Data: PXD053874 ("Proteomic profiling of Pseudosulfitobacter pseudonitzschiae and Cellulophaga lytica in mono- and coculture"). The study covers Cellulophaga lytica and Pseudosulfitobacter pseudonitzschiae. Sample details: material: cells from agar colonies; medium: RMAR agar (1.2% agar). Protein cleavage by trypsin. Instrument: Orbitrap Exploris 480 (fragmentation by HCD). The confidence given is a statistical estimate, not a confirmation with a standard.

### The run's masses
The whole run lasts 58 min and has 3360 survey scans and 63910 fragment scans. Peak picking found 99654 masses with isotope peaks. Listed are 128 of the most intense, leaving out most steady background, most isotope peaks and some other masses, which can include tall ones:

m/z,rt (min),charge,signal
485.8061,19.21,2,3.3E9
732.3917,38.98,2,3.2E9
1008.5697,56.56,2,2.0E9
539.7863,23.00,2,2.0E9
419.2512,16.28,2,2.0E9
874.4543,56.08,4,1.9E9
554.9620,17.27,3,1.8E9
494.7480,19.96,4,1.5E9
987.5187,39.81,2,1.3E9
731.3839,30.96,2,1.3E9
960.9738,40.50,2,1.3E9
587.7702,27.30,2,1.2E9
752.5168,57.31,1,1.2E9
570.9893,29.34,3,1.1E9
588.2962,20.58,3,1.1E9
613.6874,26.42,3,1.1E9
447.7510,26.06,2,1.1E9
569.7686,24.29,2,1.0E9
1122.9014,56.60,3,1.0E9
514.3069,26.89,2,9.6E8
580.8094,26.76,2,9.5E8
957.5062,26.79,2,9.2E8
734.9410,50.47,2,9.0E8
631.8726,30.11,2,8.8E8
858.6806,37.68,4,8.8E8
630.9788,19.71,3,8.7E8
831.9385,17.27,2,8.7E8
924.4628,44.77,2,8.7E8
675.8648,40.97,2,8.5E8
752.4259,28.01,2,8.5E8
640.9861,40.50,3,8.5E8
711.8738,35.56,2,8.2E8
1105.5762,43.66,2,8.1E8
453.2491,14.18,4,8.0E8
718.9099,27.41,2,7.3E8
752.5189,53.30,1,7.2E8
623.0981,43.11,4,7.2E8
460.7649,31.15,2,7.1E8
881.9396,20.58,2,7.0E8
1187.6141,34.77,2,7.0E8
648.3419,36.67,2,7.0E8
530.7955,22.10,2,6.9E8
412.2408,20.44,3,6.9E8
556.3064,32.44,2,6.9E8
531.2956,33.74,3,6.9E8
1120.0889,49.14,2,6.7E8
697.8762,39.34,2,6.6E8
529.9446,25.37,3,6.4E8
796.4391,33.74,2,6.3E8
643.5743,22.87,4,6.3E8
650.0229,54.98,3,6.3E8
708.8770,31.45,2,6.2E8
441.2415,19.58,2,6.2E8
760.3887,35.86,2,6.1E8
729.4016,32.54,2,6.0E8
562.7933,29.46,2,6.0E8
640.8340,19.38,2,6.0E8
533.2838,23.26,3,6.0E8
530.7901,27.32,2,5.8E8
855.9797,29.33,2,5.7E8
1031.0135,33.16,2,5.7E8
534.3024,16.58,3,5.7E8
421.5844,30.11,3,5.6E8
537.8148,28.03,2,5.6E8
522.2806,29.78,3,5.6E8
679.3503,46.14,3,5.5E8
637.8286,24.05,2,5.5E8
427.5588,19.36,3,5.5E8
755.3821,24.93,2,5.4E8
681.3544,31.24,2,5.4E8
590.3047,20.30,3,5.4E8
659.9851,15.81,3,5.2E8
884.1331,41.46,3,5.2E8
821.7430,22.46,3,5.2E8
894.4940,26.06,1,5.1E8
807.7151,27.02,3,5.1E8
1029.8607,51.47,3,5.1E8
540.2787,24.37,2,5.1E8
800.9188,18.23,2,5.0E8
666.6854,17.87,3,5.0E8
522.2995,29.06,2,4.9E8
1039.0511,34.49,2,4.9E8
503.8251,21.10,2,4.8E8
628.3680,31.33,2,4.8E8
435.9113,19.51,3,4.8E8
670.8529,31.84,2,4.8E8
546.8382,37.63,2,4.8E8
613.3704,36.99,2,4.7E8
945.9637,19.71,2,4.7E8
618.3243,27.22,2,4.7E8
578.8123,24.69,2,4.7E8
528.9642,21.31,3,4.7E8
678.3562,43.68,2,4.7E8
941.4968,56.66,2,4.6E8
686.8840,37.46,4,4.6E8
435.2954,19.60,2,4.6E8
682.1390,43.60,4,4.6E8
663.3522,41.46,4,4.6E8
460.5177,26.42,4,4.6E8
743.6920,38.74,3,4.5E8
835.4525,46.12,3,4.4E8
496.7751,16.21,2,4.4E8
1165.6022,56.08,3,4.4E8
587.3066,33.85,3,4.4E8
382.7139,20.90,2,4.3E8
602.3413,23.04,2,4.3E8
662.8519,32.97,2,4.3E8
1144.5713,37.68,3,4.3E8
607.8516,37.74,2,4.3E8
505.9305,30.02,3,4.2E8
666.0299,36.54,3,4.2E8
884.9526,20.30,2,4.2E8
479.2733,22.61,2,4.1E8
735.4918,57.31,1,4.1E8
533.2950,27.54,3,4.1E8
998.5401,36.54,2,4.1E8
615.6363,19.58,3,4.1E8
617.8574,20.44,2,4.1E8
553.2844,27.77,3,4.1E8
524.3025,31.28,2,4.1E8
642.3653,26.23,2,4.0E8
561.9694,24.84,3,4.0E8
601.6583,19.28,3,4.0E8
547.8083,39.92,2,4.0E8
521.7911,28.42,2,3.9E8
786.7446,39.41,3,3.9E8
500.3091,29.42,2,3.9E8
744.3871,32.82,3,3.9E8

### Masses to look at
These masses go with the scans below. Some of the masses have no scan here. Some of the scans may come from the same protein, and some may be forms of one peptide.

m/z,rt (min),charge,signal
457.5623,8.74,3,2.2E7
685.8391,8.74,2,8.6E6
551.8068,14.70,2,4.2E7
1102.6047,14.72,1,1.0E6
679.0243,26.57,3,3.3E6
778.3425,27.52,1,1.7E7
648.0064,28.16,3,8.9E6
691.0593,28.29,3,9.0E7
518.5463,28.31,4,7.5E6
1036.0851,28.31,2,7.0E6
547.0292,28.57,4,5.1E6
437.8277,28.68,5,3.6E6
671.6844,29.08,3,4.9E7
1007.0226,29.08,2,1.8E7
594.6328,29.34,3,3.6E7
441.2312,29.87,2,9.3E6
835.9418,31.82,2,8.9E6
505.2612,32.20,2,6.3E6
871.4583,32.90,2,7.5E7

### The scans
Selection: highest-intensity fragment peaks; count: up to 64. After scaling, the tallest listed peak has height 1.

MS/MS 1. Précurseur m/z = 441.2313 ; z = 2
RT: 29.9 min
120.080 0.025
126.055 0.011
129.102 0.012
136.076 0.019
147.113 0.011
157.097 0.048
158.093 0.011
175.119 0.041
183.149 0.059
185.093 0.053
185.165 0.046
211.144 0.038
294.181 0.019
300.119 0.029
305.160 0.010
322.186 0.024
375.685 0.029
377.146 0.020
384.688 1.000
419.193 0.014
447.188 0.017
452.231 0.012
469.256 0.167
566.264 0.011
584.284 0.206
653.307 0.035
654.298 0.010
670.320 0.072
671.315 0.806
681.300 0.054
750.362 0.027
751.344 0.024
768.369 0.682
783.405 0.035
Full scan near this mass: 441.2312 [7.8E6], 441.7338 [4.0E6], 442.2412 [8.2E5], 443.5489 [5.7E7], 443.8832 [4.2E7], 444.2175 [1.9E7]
What it could be:
- IPSDFFR (99%)
What each peak is:
m/z 384.69: y6^2
m/z 671.32: y5
m/z 768.37: y6
m/z 584.28: y4
m/z 469.26: y3
m/z 183.15: a2
m/z 185.09: int. PS
m/z 157.10: int. PS-28
m/z 175.12: y1
m/z 211.14: b2
m/z 653.31: y5-18
m/z 375.69: y6-18^2
m/z 300.12: int. PSD
m/z 750.36: y6-18
m/z 120.08: immonium F
m/z 322.19: y2
m/z 751.34: y6-17
m/z 447.19: int. PSDF
m/z 452.23: y3-17
m/z 158.09: y1-17
m/z 305.16: y2-17

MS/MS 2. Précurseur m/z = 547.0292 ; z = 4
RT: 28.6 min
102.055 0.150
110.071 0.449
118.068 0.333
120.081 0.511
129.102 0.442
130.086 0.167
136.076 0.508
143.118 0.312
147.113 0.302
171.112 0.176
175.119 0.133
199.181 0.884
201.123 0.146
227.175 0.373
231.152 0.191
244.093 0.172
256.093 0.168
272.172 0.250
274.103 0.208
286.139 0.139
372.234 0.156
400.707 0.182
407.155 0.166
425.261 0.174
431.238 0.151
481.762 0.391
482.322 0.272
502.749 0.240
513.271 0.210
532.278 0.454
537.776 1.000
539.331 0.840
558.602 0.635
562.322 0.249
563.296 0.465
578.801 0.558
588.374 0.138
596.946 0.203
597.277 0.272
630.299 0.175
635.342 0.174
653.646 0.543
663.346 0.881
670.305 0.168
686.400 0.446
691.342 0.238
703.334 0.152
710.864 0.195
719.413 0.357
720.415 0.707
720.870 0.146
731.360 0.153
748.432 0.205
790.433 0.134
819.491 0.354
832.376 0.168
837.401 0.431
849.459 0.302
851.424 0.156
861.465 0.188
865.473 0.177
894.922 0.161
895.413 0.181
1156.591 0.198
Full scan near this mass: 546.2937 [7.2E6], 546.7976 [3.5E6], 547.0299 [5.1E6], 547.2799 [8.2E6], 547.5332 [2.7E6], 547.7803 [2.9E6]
What it could be:
- QFKDLEGEIYTAEVHHIR (90%)
What each peak is:
m/z 120.08: immonium F
m/z 136.08: immonium Y
m/z 563.30: y9^2
m/z 110.07: immonium H
m/z 481.76: y8^2
m/z 562.32: y4
m/z 861.47: y7
m/z 425.26: y3
m/z 431.24: y7^2
m/z 102.06: immonium E
m/z 790.43: y6
m/z 175.12: y1

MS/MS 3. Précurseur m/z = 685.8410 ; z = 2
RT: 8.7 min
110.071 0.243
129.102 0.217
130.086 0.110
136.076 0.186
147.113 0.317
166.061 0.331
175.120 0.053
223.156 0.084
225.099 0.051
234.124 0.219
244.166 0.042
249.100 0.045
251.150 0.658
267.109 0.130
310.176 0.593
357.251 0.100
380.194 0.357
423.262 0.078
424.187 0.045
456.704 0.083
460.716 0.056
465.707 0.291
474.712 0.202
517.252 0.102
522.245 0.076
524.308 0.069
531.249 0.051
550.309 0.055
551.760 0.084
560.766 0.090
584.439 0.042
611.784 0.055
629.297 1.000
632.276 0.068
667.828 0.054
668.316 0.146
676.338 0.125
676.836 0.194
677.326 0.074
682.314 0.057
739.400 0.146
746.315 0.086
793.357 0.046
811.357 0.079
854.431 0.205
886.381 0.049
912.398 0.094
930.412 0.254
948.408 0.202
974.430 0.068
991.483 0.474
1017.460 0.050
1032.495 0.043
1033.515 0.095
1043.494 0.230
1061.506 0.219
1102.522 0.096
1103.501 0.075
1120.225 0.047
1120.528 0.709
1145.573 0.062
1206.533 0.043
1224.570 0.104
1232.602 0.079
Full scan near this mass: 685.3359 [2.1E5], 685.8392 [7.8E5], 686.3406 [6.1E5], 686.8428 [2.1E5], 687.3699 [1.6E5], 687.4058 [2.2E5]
What it could be:
- IHEHDNTTIYK (99%)
What each peak is:
m/z 629.30: y10^2
m/z 1120.53: y9
m/z 251.15: b2
m/z 310.18: y2
m/z 991.48: y8
m/z 380.19: b3
m/z 147.11: y1
m/z 465.71: b8-18^2
m/z 930.41: b8-18
m/z 110.07: immonium H
m/z 1043.49: b9-18
m/z 1061.51: b9
m/z 129.10: y1-18
m/z 854.43: y7
m/z 474.71: b8^2
m/z 948.41: b8
m/z 676.84: p-18^2
m/z 136.08: immonium Y
m/z 739.40: y6
m/z 267.11: int. HE
m/z 130.09: y1-17
m/z 1224.57: b10
m/z 517.25: b4
m/z 1102.52: y9-18
m/z 560.77: y9^2
m/z 746.32: b6
m/z 223.16: a2
m/z 551.76: y9-18^2
m/z 423.26: y3
m/z 522.25: b9-18^2
m/z 1103.50: y9-17
m/z 677.33: p-17^2
m/z 524.31: y4
m/z 632.28: b5
m/z 531.25: b9^2
m/z 249.10: int. HE-18
m/z 424.19: b7^2

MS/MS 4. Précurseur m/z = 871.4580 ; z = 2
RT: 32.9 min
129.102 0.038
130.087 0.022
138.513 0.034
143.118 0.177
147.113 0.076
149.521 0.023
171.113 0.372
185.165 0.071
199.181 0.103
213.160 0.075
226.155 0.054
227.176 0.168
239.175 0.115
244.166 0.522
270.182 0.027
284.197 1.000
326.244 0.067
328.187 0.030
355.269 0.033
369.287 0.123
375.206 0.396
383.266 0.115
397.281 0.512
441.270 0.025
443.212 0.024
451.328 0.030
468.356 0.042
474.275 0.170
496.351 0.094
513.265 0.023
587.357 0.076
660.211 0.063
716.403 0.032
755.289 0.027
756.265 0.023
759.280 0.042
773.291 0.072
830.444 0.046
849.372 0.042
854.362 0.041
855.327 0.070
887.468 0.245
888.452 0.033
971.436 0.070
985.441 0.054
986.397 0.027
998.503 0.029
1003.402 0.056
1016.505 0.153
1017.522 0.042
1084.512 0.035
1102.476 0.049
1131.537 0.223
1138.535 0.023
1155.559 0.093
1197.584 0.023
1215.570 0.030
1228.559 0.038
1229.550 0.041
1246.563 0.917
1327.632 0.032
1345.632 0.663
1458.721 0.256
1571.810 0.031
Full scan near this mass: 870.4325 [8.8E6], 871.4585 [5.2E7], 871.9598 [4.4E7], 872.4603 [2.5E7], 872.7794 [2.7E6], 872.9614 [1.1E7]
What it could be:
- AVILVDDEGNEIVMPK (99%)
What each peak is:
m/z 284.20: b3
m/z 1246.56: y11
m/z 1345.63: y12
m/z 244.17: y2
m/z 397.28: b4
m/z 375.21: y3
m/z 171.11: b2
m/z 1458.72: y13
m/z 887.47: y8
m/z 1131.54: y10
m/z 143.12: a2
m/z 474.28: y4
m/z 227.18: int. IL
m/z 1016.51: y9
m/z 369.29: a4
m/z 199.18: int. IL-28
m/z 496.35: b5
m/z 1155.56: b11
m/z 147.11: y1
m/z 587.36: y5
m/z 213.16: int. VI
m/z 185.17: int. VI-28
m/z 326.24: int. VIL
m/z 226.16: y2-18
m/z 830.44: y7
m/z 468.36: a5
m/z 1228.56: y11-18
m/z 129.10: y1-18
m/z 716.40: y6
m/z 1327.63: y12-18
m/z 1571.81: y14
m/z 328.19: int. LVD
m/z 998.50: y9-18
m/z 441.27: int. ILVD
m/z 443.21: int. LVDD
m/z 1138.54: b11-17
m/z 130.09: y1-17

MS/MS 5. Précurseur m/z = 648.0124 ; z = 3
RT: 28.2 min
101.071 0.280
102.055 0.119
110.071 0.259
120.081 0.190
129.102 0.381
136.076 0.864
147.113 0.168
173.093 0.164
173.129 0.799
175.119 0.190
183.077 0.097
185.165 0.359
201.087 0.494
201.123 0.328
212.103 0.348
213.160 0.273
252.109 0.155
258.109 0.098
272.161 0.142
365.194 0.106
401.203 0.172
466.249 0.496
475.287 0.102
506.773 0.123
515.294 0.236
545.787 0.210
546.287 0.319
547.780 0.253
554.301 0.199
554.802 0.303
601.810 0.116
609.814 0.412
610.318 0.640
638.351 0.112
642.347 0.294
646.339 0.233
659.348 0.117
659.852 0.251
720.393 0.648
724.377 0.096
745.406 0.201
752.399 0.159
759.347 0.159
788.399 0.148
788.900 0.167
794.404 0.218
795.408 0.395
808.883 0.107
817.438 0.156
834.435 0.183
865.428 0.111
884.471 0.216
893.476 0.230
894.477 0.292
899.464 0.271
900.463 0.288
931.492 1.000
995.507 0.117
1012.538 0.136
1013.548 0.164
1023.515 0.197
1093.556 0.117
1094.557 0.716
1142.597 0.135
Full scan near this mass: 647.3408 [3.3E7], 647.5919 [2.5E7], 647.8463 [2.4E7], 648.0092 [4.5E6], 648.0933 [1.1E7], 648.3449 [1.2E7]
What it could be:
- VILVDDEGNEIVMPKDR (80%)
What each peak is:
m/z 185.17: a2
m/z 213.16: b2
m/z 515.29: y4
m/z 646.34: y5
m/z 745.41: y6
m/z 175.12: y1
m/z 759.35: y13^2
m/z 102.06: immonium E
m/z 865.43: y15^2
m/z 808.88: y14^2

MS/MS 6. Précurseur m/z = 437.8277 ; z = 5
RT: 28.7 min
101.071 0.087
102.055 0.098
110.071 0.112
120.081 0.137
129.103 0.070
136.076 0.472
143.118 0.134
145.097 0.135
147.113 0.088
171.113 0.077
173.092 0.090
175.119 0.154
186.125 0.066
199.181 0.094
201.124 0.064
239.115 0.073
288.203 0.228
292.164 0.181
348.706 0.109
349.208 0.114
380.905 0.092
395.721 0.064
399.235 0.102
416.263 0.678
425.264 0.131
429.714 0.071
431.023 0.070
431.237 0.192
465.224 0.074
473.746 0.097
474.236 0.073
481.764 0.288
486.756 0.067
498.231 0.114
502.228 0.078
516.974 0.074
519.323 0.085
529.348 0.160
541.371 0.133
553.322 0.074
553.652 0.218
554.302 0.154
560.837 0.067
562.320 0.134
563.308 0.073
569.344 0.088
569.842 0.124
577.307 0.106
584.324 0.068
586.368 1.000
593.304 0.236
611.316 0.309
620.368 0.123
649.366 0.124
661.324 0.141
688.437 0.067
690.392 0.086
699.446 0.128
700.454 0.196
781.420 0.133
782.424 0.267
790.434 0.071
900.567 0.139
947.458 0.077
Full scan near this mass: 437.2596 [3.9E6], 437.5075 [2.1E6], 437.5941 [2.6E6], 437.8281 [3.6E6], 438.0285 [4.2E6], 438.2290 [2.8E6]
Same neutral mass as scan 2, at another charge and at about the same time. Shared peaks include that scan's y1, y3, y4, y6, y7^2 and y8^2.
What it could be:
- QFKDLEGEIYTAEVHHIR (90%)
What each peak is:
m/z 136.08: immonium Y
m/z 611.32: y10-17^2
m/z 481.76: y8^2
m/z 288.20: y2
m/z 431.24: y7^2
m/z 175.12: y1
m/z 120.08: immonium F
m/z 562.32: y4
m/z 425.26: y3
m/z 110.07: immonium H
m/z 102.06: immonium E
m/z 101.07: a1
m/z 502.23: b4-17
m/z 947.46: b8
m/z 465.22: b8-18^2
m/z 474.24: b8^2
m/z 790.43: y6
m/z 395.72: y6^2

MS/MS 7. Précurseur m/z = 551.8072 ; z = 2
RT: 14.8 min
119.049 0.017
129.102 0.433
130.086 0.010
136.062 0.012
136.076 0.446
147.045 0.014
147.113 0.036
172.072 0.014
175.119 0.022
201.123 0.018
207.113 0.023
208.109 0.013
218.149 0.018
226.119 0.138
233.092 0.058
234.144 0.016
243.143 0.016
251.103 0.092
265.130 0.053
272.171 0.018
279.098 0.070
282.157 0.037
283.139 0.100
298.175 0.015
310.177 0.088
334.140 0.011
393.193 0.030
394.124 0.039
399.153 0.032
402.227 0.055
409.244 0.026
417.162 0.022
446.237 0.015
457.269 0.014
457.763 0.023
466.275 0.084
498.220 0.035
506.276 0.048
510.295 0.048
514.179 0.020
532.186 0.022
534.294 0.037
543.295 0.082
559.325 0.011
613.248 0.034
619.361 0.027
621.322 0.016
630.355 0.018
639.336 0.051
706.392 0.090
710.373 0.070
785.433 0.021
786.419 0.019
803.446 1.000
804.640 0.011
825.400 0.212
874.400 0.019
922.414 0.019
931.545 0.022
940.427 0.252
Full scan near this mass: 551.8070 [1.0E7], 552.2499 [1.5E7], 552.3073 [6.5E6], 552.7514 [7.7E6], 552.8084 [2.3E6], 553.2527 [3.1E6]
What it could be:
- GNKPSIIMSR (99%)
What each peak is:
m/z 803.45: y7
m/z 283.14: b3-17
m/z 706.39: y6
m/z 466.28: y8^2
m/z 543.30: p-17^2
m/z 402.23: y7^2
m/z 506.28: y4
m/z 282.16: b3-18
m/z 393.19: y3
m/z 619.36: y5
m/z 457.76: y8-17^2
m/z 931.55: y8
m/z 175.12: y1
m/z 785.43: y7-18
m/z 786.42: y7-17
m/z 272.17: a3
m/z 298.18: int. PSI
m/z 457.27: y8-18^2
m/z 172.07: b2

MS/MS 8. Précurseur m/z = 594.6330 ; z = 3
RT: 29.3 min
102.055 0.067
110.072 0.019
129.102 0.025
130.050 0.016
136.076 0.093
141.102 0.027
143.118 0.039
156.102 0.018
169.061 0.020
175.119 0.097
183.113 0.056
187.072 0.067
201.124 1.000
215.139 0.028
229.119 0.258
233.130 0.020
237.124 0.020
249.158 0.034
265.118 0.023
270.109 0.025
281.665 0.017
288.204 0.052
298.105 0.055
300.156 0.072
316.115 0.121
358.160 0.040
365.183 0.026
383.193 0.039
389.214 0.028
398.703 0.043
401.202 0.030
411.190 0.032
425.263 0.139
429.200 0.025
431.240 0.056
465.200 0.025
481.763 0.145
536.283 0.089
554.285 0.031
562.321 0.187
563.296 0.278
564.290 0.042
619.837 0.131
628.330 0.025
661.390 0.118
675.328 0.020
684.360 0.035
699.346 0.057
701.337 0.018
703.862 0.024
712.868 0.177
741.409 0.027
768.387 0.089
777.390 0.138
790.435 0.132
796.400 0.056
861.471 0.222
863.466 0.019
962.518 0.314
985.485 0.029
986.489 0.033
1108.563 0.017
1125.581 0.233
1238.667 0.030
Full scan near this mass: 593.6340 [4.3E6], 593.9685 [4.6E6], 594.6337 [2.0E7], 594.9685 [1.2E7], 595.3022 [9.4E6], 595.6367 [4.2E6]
Against scan 2, the neutral mass is about 403.21 Da lighter. Recurring here: scan 2's y1, y3, y4, y6, y7, y7^2, y8^2 and y9^2.
What it could be:
- DLEGEIYTAEVHHIR (99%)
What each peak is:
m/z 201.12: a2
m/z 962.52: y8
m/z 563.30: y9^2
m/z 229.12: b2
m/z 1125.58: y9
m/z 861.47: y7
m/z 562.32: y4
m/z 712.87: y12^2
m/z 481.76: y8^2
m/z 425.26: y3
m/z 777.39: y13^2
m/z 790.44: y6
m/z 619.84: y10^2
m/z 316.12: int. EGE
m/z 661.39: y5
m/z 175.12: y1
m/z 136.08: immonium Y
m/z 768.39: y13-18^2
m/z 187.07: int. EG
m/z 102.06: immonium E
m/z 431.24: y7^2
m/z 298.11: int. EGE-18
m/z 288.20: y2
m/z 358.16: b3
m/z 684.36: y11^2
m/z 554.29: y9-18^2
m/z 401.20: int. TAEV
m/z 1238.67: y10
m/z 429.20: int. LEGE
m/z 465.20: int. YTAE
m/z 703.86: y12-18^2
m/z 265.12: int. YT
m/z 237.12: int. YT-28
m/z 169.06: int. EG-18
m/z 110.07: immonium H
m/z 281.67: y4^2
m/z 1108.56: y9-17
Probably mixed in: GLEKEALEDPYFVDR, charge 3, m/z 594.30; its peaks: b3 300.16, y3 389.21, y4 536.28, b6 628.33, y5 699.35, y6 796.40, b9 985.49

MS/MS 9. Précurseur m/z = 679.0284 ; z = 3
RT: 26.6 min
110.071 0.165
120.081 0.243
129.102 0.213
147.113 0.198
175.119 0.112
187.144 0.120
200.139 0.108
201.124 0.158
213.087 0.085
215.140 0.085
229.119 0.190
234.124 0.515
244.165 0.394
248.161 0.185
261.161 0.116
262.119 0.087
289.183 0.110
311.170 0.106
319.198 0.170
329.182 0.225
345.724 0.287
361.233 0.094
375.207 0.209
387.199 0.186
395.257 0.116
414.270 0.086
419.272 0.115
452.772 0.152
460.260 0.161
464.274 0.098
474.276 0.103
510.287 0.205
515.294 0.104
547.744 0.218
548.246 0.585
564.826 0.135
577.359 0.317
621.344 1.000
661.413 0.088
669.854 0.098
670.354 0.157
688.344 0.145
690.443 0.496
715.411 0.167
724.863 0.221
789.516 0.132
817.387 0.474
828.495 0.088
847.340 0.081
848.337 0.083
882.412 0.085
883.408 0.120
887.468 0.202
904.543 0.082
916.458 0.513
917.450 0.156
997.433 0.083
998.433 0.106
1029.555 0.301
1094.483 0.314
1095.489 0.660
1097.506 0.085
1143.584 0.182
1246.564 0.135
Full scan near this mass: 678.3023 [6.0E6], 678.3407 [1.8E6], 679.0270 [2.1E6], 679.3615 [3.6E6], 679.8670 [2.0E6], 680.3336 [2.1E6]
Compared with scan 4, the neutral mass is about 293.16 Da heavier. Recurring here: scan 4's y1, y2, y3, y4, y8 and y11. Shifted by that mass: scan 4's b2 to 464.27 (b4 here), b3 to 577.36 (b5 here), b4 to 690.44 (b6 here), b5 to 789.52 (b7 here).
What it could be:
- HRAVILVDDEGNEIVMPK (99%)
What each peak is:
m/z 690.44: b6
m/z 244.17: y2
m/z 577.36: b5
m/z 345.72: b6^2
m/z 724.86: b13^2
m/z 129.10: y1-18
m/z 375.21: y3
m/z 510.29: b9^2
m/z 887.47: y8
m/z 147.11: y1
m/z 110.07: immonium H
m/z 452.77: b8^2
m/z 1246.56: y11
m/z 789.52: b7
m/z 395.26: b7^2
m/z 289.18: b5^2
m/z 474.28: y4
m/z 464.27: b4
m/z 904.54: b8

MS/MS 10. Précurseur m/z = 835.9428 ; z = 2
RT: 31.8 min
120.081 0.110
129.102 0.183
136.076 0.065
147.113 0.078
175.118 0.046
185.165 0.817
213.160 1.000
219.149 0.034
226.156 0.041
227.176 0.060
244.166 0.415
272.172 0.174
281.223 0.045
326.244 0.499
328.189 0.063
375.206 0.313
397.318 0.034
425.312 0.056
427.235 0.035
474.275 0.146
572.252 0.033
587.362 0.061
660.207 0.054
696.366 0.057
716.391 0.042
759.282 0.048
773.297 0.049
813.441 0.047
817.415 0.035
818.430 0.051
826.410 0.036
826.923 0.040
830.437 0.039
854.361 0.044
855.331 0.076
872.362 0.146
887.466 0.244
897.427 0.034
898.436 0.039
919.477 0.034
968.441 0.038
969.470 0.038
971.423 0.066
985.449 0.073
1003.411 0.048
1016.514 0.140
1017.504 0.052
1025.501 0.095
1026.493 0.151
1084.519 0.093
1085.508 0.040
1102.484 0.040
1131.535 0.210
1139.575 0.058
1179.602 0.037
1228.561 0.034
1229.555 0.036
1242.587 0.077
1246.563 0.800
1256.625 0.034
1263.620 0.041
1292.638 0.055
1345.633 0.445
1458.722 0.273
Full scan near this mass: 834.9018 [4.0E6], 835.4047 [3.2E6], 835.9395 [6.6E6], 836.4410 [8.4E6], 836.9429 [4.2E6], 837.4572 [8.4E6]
Compared with scan 4, the neutral mass is about 71.03 Da lighter. Shared peaks include that scan's y5, y7, y8, y9, y10, y11, y12 and y13. Moved by the same mass: that scan's b3 to 213.16 (b2 here), b4 to 326.24 (b3 here), b5 to 425.31 (b4 here), b11 to 1084.52 (b10 here).
What it could be:
- VILVDDEGNEIVMPK (99%)
What each peak is:
m/z 213.16: b2
m/z 185.17: a2
m/z 1246.56: y11
m/z 326.24: b3
m/z 1345.63: y12
m/z 244.17: y2
m/z 375.21: y3
m/z 1458.72: y13
m/z 887.47: y8
m/z 1131.54: y10
m/z 129.10: y1-18
m/z 474.28: y4
m/z 1016.51: y9
m/z 1084.52: b10
m/z 147.11: y1
m/z 328.19: int. LVD
m/z 587.36: y5
m/z 227.18: int. IL
m/z 425.31: b4
m/z 226.16: y2-18
m/z 830.44: y7
m/z 1229.56: y11-18 isotope
m/z 1228.56: y11-18
m/z 397.32: a4

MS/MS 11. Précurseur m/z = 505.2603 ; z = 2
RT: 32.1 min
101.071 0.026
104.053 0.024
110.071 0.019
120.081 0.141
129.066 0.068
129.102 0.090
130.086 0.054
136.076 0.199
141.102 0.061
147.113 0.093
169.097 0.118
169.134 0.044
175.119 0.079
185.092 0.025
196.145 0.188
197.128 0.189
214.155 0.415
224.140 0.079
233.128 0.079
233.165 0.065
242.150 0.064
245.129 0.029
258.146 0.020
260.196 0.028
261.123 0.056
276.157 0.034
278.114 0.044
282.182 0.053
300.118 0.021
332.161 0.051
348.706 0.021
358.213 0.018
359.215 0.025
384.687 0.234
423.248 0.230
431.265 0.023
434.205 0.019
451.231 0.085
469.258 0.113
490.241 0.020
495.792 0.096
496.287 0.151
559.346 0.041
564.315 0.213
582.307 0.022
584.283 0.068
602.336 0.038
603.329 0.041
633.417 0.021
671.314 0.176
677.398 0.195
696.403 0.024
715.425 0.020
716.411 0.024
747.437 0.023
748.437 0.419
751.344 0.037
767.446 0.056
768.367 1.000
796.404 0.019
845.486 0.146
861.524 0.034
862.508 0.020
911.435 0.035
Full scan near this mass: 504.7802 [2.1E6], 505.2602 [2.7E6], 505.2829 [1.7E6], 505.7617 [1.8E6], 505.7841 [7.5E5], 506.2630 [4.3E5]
Relative to scan 1, this peptide measures about 128.06 Da heavier. Recurring here: scan 1's y1, y3, y4, y5, y6 and y6^2.
What it could be:
- QIPSDFFR (99%)
What each peak is:
m/z 768.37: y6
m/z 214.16: a2
m/z 384.69: y6^2
m/z 671.31: y5
m/z 120.08: immonium F
m/z 469.26: y3
m/z 175.12: y1
m/z 224.14: b2-18
m/z 584.28: y4
m/z 242.15: b2
m/z 751.34: y6-17
m/z 101.07: a1
m/z 300.12: int. PSD
Probably mixed in: YPAIIFER, charge 2, m/z 504.78; its peaks: b2 261.12, b3 332.16, y3 451.23, y4 564.32, y5 677.40, y6 748.44, y7 845.49

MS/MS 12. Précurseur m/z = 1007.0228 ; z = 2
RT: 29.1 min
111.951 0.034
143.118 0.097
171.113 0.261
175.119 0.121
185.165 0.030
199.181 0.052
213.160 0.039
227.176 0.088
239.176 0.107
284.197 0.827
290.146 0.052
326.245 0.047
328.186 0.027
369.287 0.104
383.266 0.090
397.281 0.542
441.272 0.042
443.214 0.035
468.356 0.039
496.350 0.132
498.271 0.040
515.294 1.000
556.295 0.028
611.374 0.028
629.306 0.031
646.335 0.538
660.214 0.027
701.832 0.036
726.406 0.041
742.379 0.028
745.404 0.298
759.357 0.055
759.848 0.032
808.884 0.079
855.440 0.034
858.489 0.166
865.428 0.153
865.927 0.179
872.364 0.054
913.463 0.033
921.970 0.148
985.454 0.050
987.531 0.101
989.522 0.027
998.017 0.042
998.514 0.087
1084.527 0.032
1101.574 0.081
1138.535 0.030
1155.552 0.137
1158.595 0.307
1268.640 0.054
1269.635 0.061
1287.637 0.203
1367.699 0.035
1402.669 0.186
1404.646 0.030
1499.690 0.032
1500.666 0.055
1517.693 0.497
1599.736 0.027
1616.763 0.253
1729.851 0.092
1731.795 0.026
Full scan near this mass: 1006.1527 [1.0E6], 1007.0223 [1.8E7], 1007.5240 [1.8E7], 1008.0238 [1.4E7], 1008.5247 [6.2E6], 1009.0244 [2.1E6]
Relative to scan 4, this peptide measures about 271.13 Da heavier. Shared peaks include scan 4's b2, b3, b4, b5 and b11. Shifted by that mass: that scan's y2 to 515.29 (y4 here), y3 to 646.34 (y5 here), y4 to 745.40 (y6 here), y5 to 858.49 (y7 here), y6 to 987.53 (y8 here).
What it could be:
- AVILVDDEGNEIVMPKDR (99%)
What each peak is:
m/z 515.29: y4
m/z 284.20: b3
m/z 397.28: b4
m/z 646.34: y5
m/z 1517.69: y13
m/z 1158.60: y10
m/z 745.40: y6
m/z 171.11: b2
m/z 1616.76: y14
m/z 1287.64: y11
m/z 1402.67: y12
m/z 865.93: y15^2 isotope
m/z 858.49: y7
m/z 865.43: y15^2
m/z 921.97: y16^2
m/z 1155.55: b11
m/z 496.35: b5
m/z 175.12: y1
m/z 369.29: a4
m/z 987.53: y8
m/z 143.12: a2
m/z 1729.85: y15
m/z 227.18: int. IL
m/z 998.51: p-17^2
m/z 1101.57: y9
m/z 808.88: y14^2
m/z 1269.64: y11-18
m/z 1500.67: y13-17
m/z 759.36: y13^2
m/z 1268.64: b12
m/z 199.18: int. IL-28
m/z 290.15: y2
m/z 326.25: int. VIL
m/z 441.27: int. ILVD
m/z 998.02: p-18^2
m/z 726.41: b7
m/z 498.27: y4-17
m/z 213.16: int. VI
m/z 468.36: a5
m/z 701.83: y12^2
m/z 1367.70: b13
m/z 443.21: int. LVDD
m/z 855.44: b8
m/z 913.46: y16-17^2
m/z 1499.69: y13-18
m/z 629.31: y5-17
m/z 185.17: int. VI-28
m/z 1138.54: b11-17
m/z 611.37: b6
m/z 1599.74: y14-17
m/z 328.19: int. LVD

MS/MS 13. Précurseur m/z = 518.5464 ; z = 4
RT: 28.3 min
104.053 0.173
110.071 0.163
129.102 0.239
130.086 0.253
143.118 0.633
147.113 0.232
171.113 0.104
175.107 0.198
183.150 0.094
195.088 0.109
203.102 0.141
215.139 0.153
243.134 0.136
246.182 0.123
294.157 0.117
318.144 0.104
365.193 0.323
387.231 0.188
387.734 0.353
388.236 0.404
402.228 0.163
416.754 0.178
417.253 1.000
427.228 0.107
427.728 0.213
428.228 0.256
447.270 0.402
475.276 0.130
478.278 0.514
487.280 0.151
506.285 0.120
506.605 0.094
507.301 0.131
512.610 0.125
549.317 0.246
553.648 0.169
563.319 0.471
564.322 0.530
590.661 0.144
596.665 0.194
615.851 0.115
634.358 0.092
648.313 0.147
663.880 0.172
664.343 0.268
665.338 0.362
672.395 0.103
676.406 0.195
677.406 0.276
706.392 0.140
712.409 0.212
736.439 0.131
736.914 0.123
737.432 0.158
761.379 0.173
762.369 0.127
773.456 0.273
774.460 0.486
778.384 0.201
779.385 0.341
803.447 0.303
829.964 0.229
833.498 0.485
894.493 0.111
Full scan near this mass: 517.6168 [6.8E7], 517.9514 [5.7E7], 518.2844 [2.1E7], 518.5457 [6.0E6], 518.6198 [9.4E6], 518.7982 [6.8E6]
Relative to scan 7, the neutral mass is about 968.56 Da heavier. Recurring here: that scan's y4, y6, y7 and y7^2.
What it could be:
- GIIESVELKGNKPSIIMSR (99%)
What each peak is:
m/z 143.12: a2
m/z 803.45: y7
m/z 829.96: y15^2
m/z 596.67: y16^3
m/z 104.05: immonium M
m/z 663.88: y12-17^2
m/z 553.65: y15^3
m/z 402.23: y7^2
m/z 706.39: y6
m/z 736.91: y13^2
m/z 506.29: y4
m/z 615.85: y11^2
m/z 894.49: y16^2
m/z 171.11: b2
m/z 672.40: y12^2
m/z 634.36: y17^3
Probably mixed in: HGVAIADNPLGPYVK, charge 3, m/z 517.62; its peaks: y1 147.11, b2 195.09, y2 246.18, b3 294.16, b4 365.19, b5 478.28, b6 549.32, y5 563.32, b7 664.34, y6 676.41, y7 773.46, b8 778.38

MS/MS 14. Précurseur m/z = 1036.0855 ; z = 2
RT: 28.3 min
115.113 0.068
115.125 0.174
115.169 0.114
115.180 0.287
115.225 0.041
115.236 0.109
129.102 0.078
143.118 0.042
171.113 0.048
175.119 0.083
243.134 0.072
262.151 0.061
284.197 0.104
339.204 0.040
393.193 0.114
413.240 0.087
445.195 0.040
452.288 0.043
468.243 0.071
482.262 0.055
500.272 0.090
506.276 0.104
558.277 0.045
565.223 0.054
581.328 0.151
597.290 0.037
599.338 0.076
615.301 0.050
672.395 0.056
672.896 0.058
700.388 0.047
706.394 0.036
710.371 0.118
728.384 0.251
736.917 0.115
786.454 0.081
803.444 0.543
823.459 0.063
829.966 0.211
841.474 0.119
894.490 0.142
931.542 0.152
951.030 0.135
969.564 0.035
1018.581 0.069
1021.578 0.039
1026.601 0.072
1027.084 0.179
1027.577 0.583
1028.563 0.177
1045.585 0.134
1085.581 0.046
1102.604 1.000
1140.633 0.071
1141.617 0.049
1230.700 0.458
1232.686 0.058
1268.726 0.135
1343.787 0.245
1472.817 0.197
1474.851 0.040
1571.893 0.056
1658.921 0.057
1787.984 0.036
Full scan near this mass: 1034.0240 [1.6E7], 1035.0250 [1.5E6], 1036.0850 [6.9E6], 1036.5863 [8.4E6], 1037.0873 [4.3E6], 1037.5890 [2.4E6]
Same neutral mass as scan 13, at another charge and at about the same time. Shared peaks include scan 13's b2, y4, y6, y7, y12^2, y13^2, y15^2 and y16^2.
What it could be:
- GIIESVELKGNKPSIIMSR (99%)
What each peak is:
m/z 1102.60: y10
m/z 1027.58: p-17^2
m/z 803.44: y7
m/z 1230.70: y11
m/z 728.38: b7
m/z 1343.79: y12
m/z 829.97: y15^2
m/z 1472.82: y13
m/z 1027.08: p-18^2
m/z 1028.56: y9-17
m/z 931.54: y8
m/z 581.33: b6-18
m/z 894.49: y16^2
m/z 1268.73: b12
m/z 951.03: y17^2
m/z 1045.59: y9
m/z 841.47: b8
m/z 710.37: b7-18
m/z 736.92: y13^2
m/z 393.19: y3
m/z 284.20: b3
m/z 506.28: y4
m/z 500.27: b5
m/z 413.24: b4
m/z 175.12: y1
m/z 786.45: y14^2
m/z 599.34: b6
m/z 243.13: int. IE
m/z 1140.63: b11
m/z 823.46: b8-18
m/z 262.15: y2
m/z 672.90: y12^2 isotope
m/z 1658.92: y15
m/z 1571.89: y14
m/z 672.40: y12^2
m/z 482.26: b5-18
m/z 171.11: b2
m/z 700.39: a7
m/z 1085.58: y10-17
m/z 143.12: a2
m/z 445.20: int. ESVE
m/z 706.39: y6
m/z 1787.98: y16
m/z 969.56: b9

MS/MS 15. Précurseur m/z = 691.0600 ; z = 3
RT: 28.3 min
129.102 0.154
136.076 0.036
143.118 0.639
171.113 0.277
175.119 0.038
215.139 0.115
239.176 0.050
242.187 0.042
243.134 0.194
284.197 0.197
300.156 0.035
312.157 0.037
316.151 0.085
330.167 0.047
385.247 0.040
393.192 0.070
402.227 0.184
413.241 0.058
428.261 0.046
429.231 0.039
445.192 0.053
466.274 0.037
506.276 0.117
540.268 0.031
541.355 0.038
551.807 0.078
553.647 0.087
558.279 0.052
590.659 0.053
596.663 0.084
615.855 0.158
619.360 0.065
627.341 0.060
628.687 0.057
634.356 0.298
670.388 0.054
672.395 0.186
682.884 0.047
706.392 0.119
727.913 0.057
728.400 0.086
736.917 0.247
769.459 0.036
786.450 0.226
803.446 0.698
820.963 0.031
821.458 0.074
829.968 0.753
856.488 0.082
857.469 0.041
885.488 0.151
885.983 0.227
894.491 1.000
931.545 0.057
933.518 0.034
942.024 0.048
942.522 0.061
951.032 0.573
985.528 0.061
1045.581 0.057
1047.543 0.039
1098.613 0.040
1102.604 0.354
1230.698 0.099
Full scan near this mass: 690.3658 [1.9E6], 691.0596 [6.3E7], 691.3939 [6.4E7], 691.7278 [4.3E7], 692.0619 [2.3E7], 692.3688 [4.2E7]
Same neutral mass as scan 13, in a different charge state and at about the same time. The peaks in common include scan 13's y7^2, y11^2, y12^2, y13^2, y15^2, y16^2, y16^3 and y17^3.
What it could be:
- GIIESVELKGNKPSIIMSR (99%)
What each peak is:
m/z 894.49: y16^2
m/z 829.97: y15^2
m/z 803.45: y7
m/z 143.12: a2
m/z 951.03: y17^2
m/z 1102.60: y10
m/z 634.36: y17^3
m/z 171.11: b2
m/z 736.92: y13^2
m/z 885.98: y16-17^2
m/z 786.45: y14^2
m/z 284.20: b3
m/z 243.13: int. IE
m/z 672.40: y12^2
m/z 402.23: y7^2
m/z 615.86: y11^2
m/z 885.49: y16-18^2
m/z 706.39: y6
m/z 506.28: y4
m/z 215.14: int. IE-28
m/z 1230.70: y11
m/z 728.40: y13-17^2
m/z 316.15: int. ESV
m/z 596.66: y16^3
m/z 551.81: y10^2
m/z 821.46: y15-17^2
m/z 393.19: y3
m/z 619.36: y5
m/z 942.52: y17-17^2
m/z 413.24: b4
m/z 931.55: y8
m/z 727.91: y13-18^2
m/z 1045.58: y9
m/z 445.19: int. ESVE
m/z 942.02: y17-18^2
m/z 330.17: int. IES
m/z 428.26: int. KGNK
m/z 242.19: int. LK
m/z 385.25: a4
m/z 175.12: y1
m/z 312.16: int. IES-18
m/z 466.27: y8^2
m/z 820.96: y15-18^2

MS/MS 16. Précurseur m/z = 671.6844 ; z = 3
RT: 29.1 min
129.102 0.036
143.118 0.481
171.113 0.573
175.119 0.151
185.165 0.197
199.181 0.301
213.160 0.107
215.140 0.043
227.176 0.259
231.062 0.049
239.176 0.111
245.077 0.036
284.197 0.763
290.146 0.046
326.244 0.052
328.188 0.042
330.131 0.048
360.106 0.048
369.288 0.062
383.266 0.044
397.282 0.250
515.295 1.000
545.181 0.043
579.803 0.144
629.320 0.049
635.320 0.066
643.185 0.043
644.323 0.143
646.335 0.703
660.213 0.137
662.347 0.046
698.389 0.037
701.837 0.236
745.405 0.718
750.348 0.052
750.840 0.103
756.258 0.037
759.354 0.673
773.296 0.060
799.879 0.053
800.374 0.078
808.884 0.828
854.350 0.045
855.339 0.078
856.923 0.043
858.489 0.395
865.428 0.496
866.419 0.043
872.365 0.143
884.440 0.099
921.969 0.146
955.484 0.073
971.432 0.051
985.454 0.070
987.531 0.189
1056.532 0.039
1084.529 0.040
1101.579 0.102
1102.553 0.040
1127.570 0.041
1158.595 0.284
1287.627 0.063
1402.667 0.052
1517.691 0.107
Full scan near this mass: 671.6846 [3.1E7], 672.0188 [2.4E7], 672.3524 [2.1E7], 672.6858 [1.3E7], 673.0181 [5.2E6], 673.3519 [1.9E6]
The same neutral mass as scan 12, in a different charge state and at about the same time. Shared peaks include that scan's y11, y12, y12^2, y13, y13^2, y14^2, y15^2 and y16^2.
What it could be:
- AVILVDDEGNEIVMPKDR (99%)
What each peak is:
m/z 515.30: y4
m/z 808.88: y14^2
m/z 284.20: b3
m/z 745.41: y6
m/z 646.34: y5
m/z 759.35: y13^2
m/z 171.11: b2
m/z 865.43: y15^2
m/z 143.12: a2
m/z 858.49: y7
m/z 199.18: int. IL-28
m/z 1158.60: y10
m/z 227.18: int. IL
m/z 397.28: b4
m/z 701.84: y12^2
m/z 185.17: int. VI-28
m/z 987.53: y8
m/z 175.12: y1
m/z 921.97: y16^2
m/z 579.80: y10^2
m/z 644.32: y11^2
m/z 213.16: int. VI
m/z 1517.69: y13
m/z 750.84: y13-17^2
m/z 1101.58: y9
m/z 800.37: y14-17^2
m/z 635.32: y11-18^2
m/z 1287.63: y11
m/z 369.29: a4
m/z 799.88: y14-18^2
m/z 750.35: y13-18^2
m/z 1402.67: y12
m/z 326.24: int. VIL
m/z 231.06: int. DD
m/z 360.11: int. DDE
m/z 330.13: int. VDD
m/z 290.15: y2
m/z 328.19: int. LVD
m/z 245.08: int. DE

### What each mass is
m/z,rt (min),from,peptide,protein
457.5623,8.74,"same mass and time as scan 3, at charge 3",IHEHDNTTIYK,nusA
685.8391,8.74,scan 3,IHEHDNTTIYK,nusA
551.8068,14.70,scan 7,GNKPSIIMSR,nusA
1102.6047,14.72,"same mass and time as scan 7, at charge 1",GNKPSIIMSR,nusA
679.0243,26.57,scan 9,HRAVILVDDEGNEIVMPK,nusA
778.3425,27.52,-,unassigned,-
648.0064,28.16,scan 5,VILVDDEGNEIVMPKDR (uncertain),"nusA, if the peptide is right"
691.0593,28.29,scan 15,GIIESVELKGNKPSIIMSR,nusA
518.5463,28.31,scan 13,GIIESVELKGNKPSIIMSR,nusA
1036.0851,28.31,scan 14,GIIESVELKGNKPSIIMSR,nusA
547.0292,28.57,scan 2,QFKDLEGEIYTAEVHHIR,nusA
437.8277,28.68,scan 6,QFKDLEGEIYTAEVHHIR,nusA
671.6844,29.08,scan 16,AVILVDDEGNEIVMPKDR,nusA
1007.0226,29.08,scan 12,AVILVDDEGNEIVMPKDR,nusA
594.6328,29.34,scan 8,DLEGEIYTAEVHHIR,nusA
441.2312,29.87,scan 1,IPSDFFR,nusA
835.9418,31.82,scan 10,VILVDDEGNEIVMPK,nusA
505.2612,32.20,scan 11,QIPSDFFR,nusA
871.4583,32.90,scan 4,AVILVDDEGNEIVMPK,nusA

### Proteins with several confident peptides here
- Scans 1, 2, 3, 4, 6, 7, 8, 9, 10, 11, 12, 13, 14, 15 and 16: 11 peptides of Transcription termination/antitermination protein NusA (nusA, F0RCH8). These scans cover residues 121-177 and 184-202 of its 410 residues. Scan 5 may belong here too.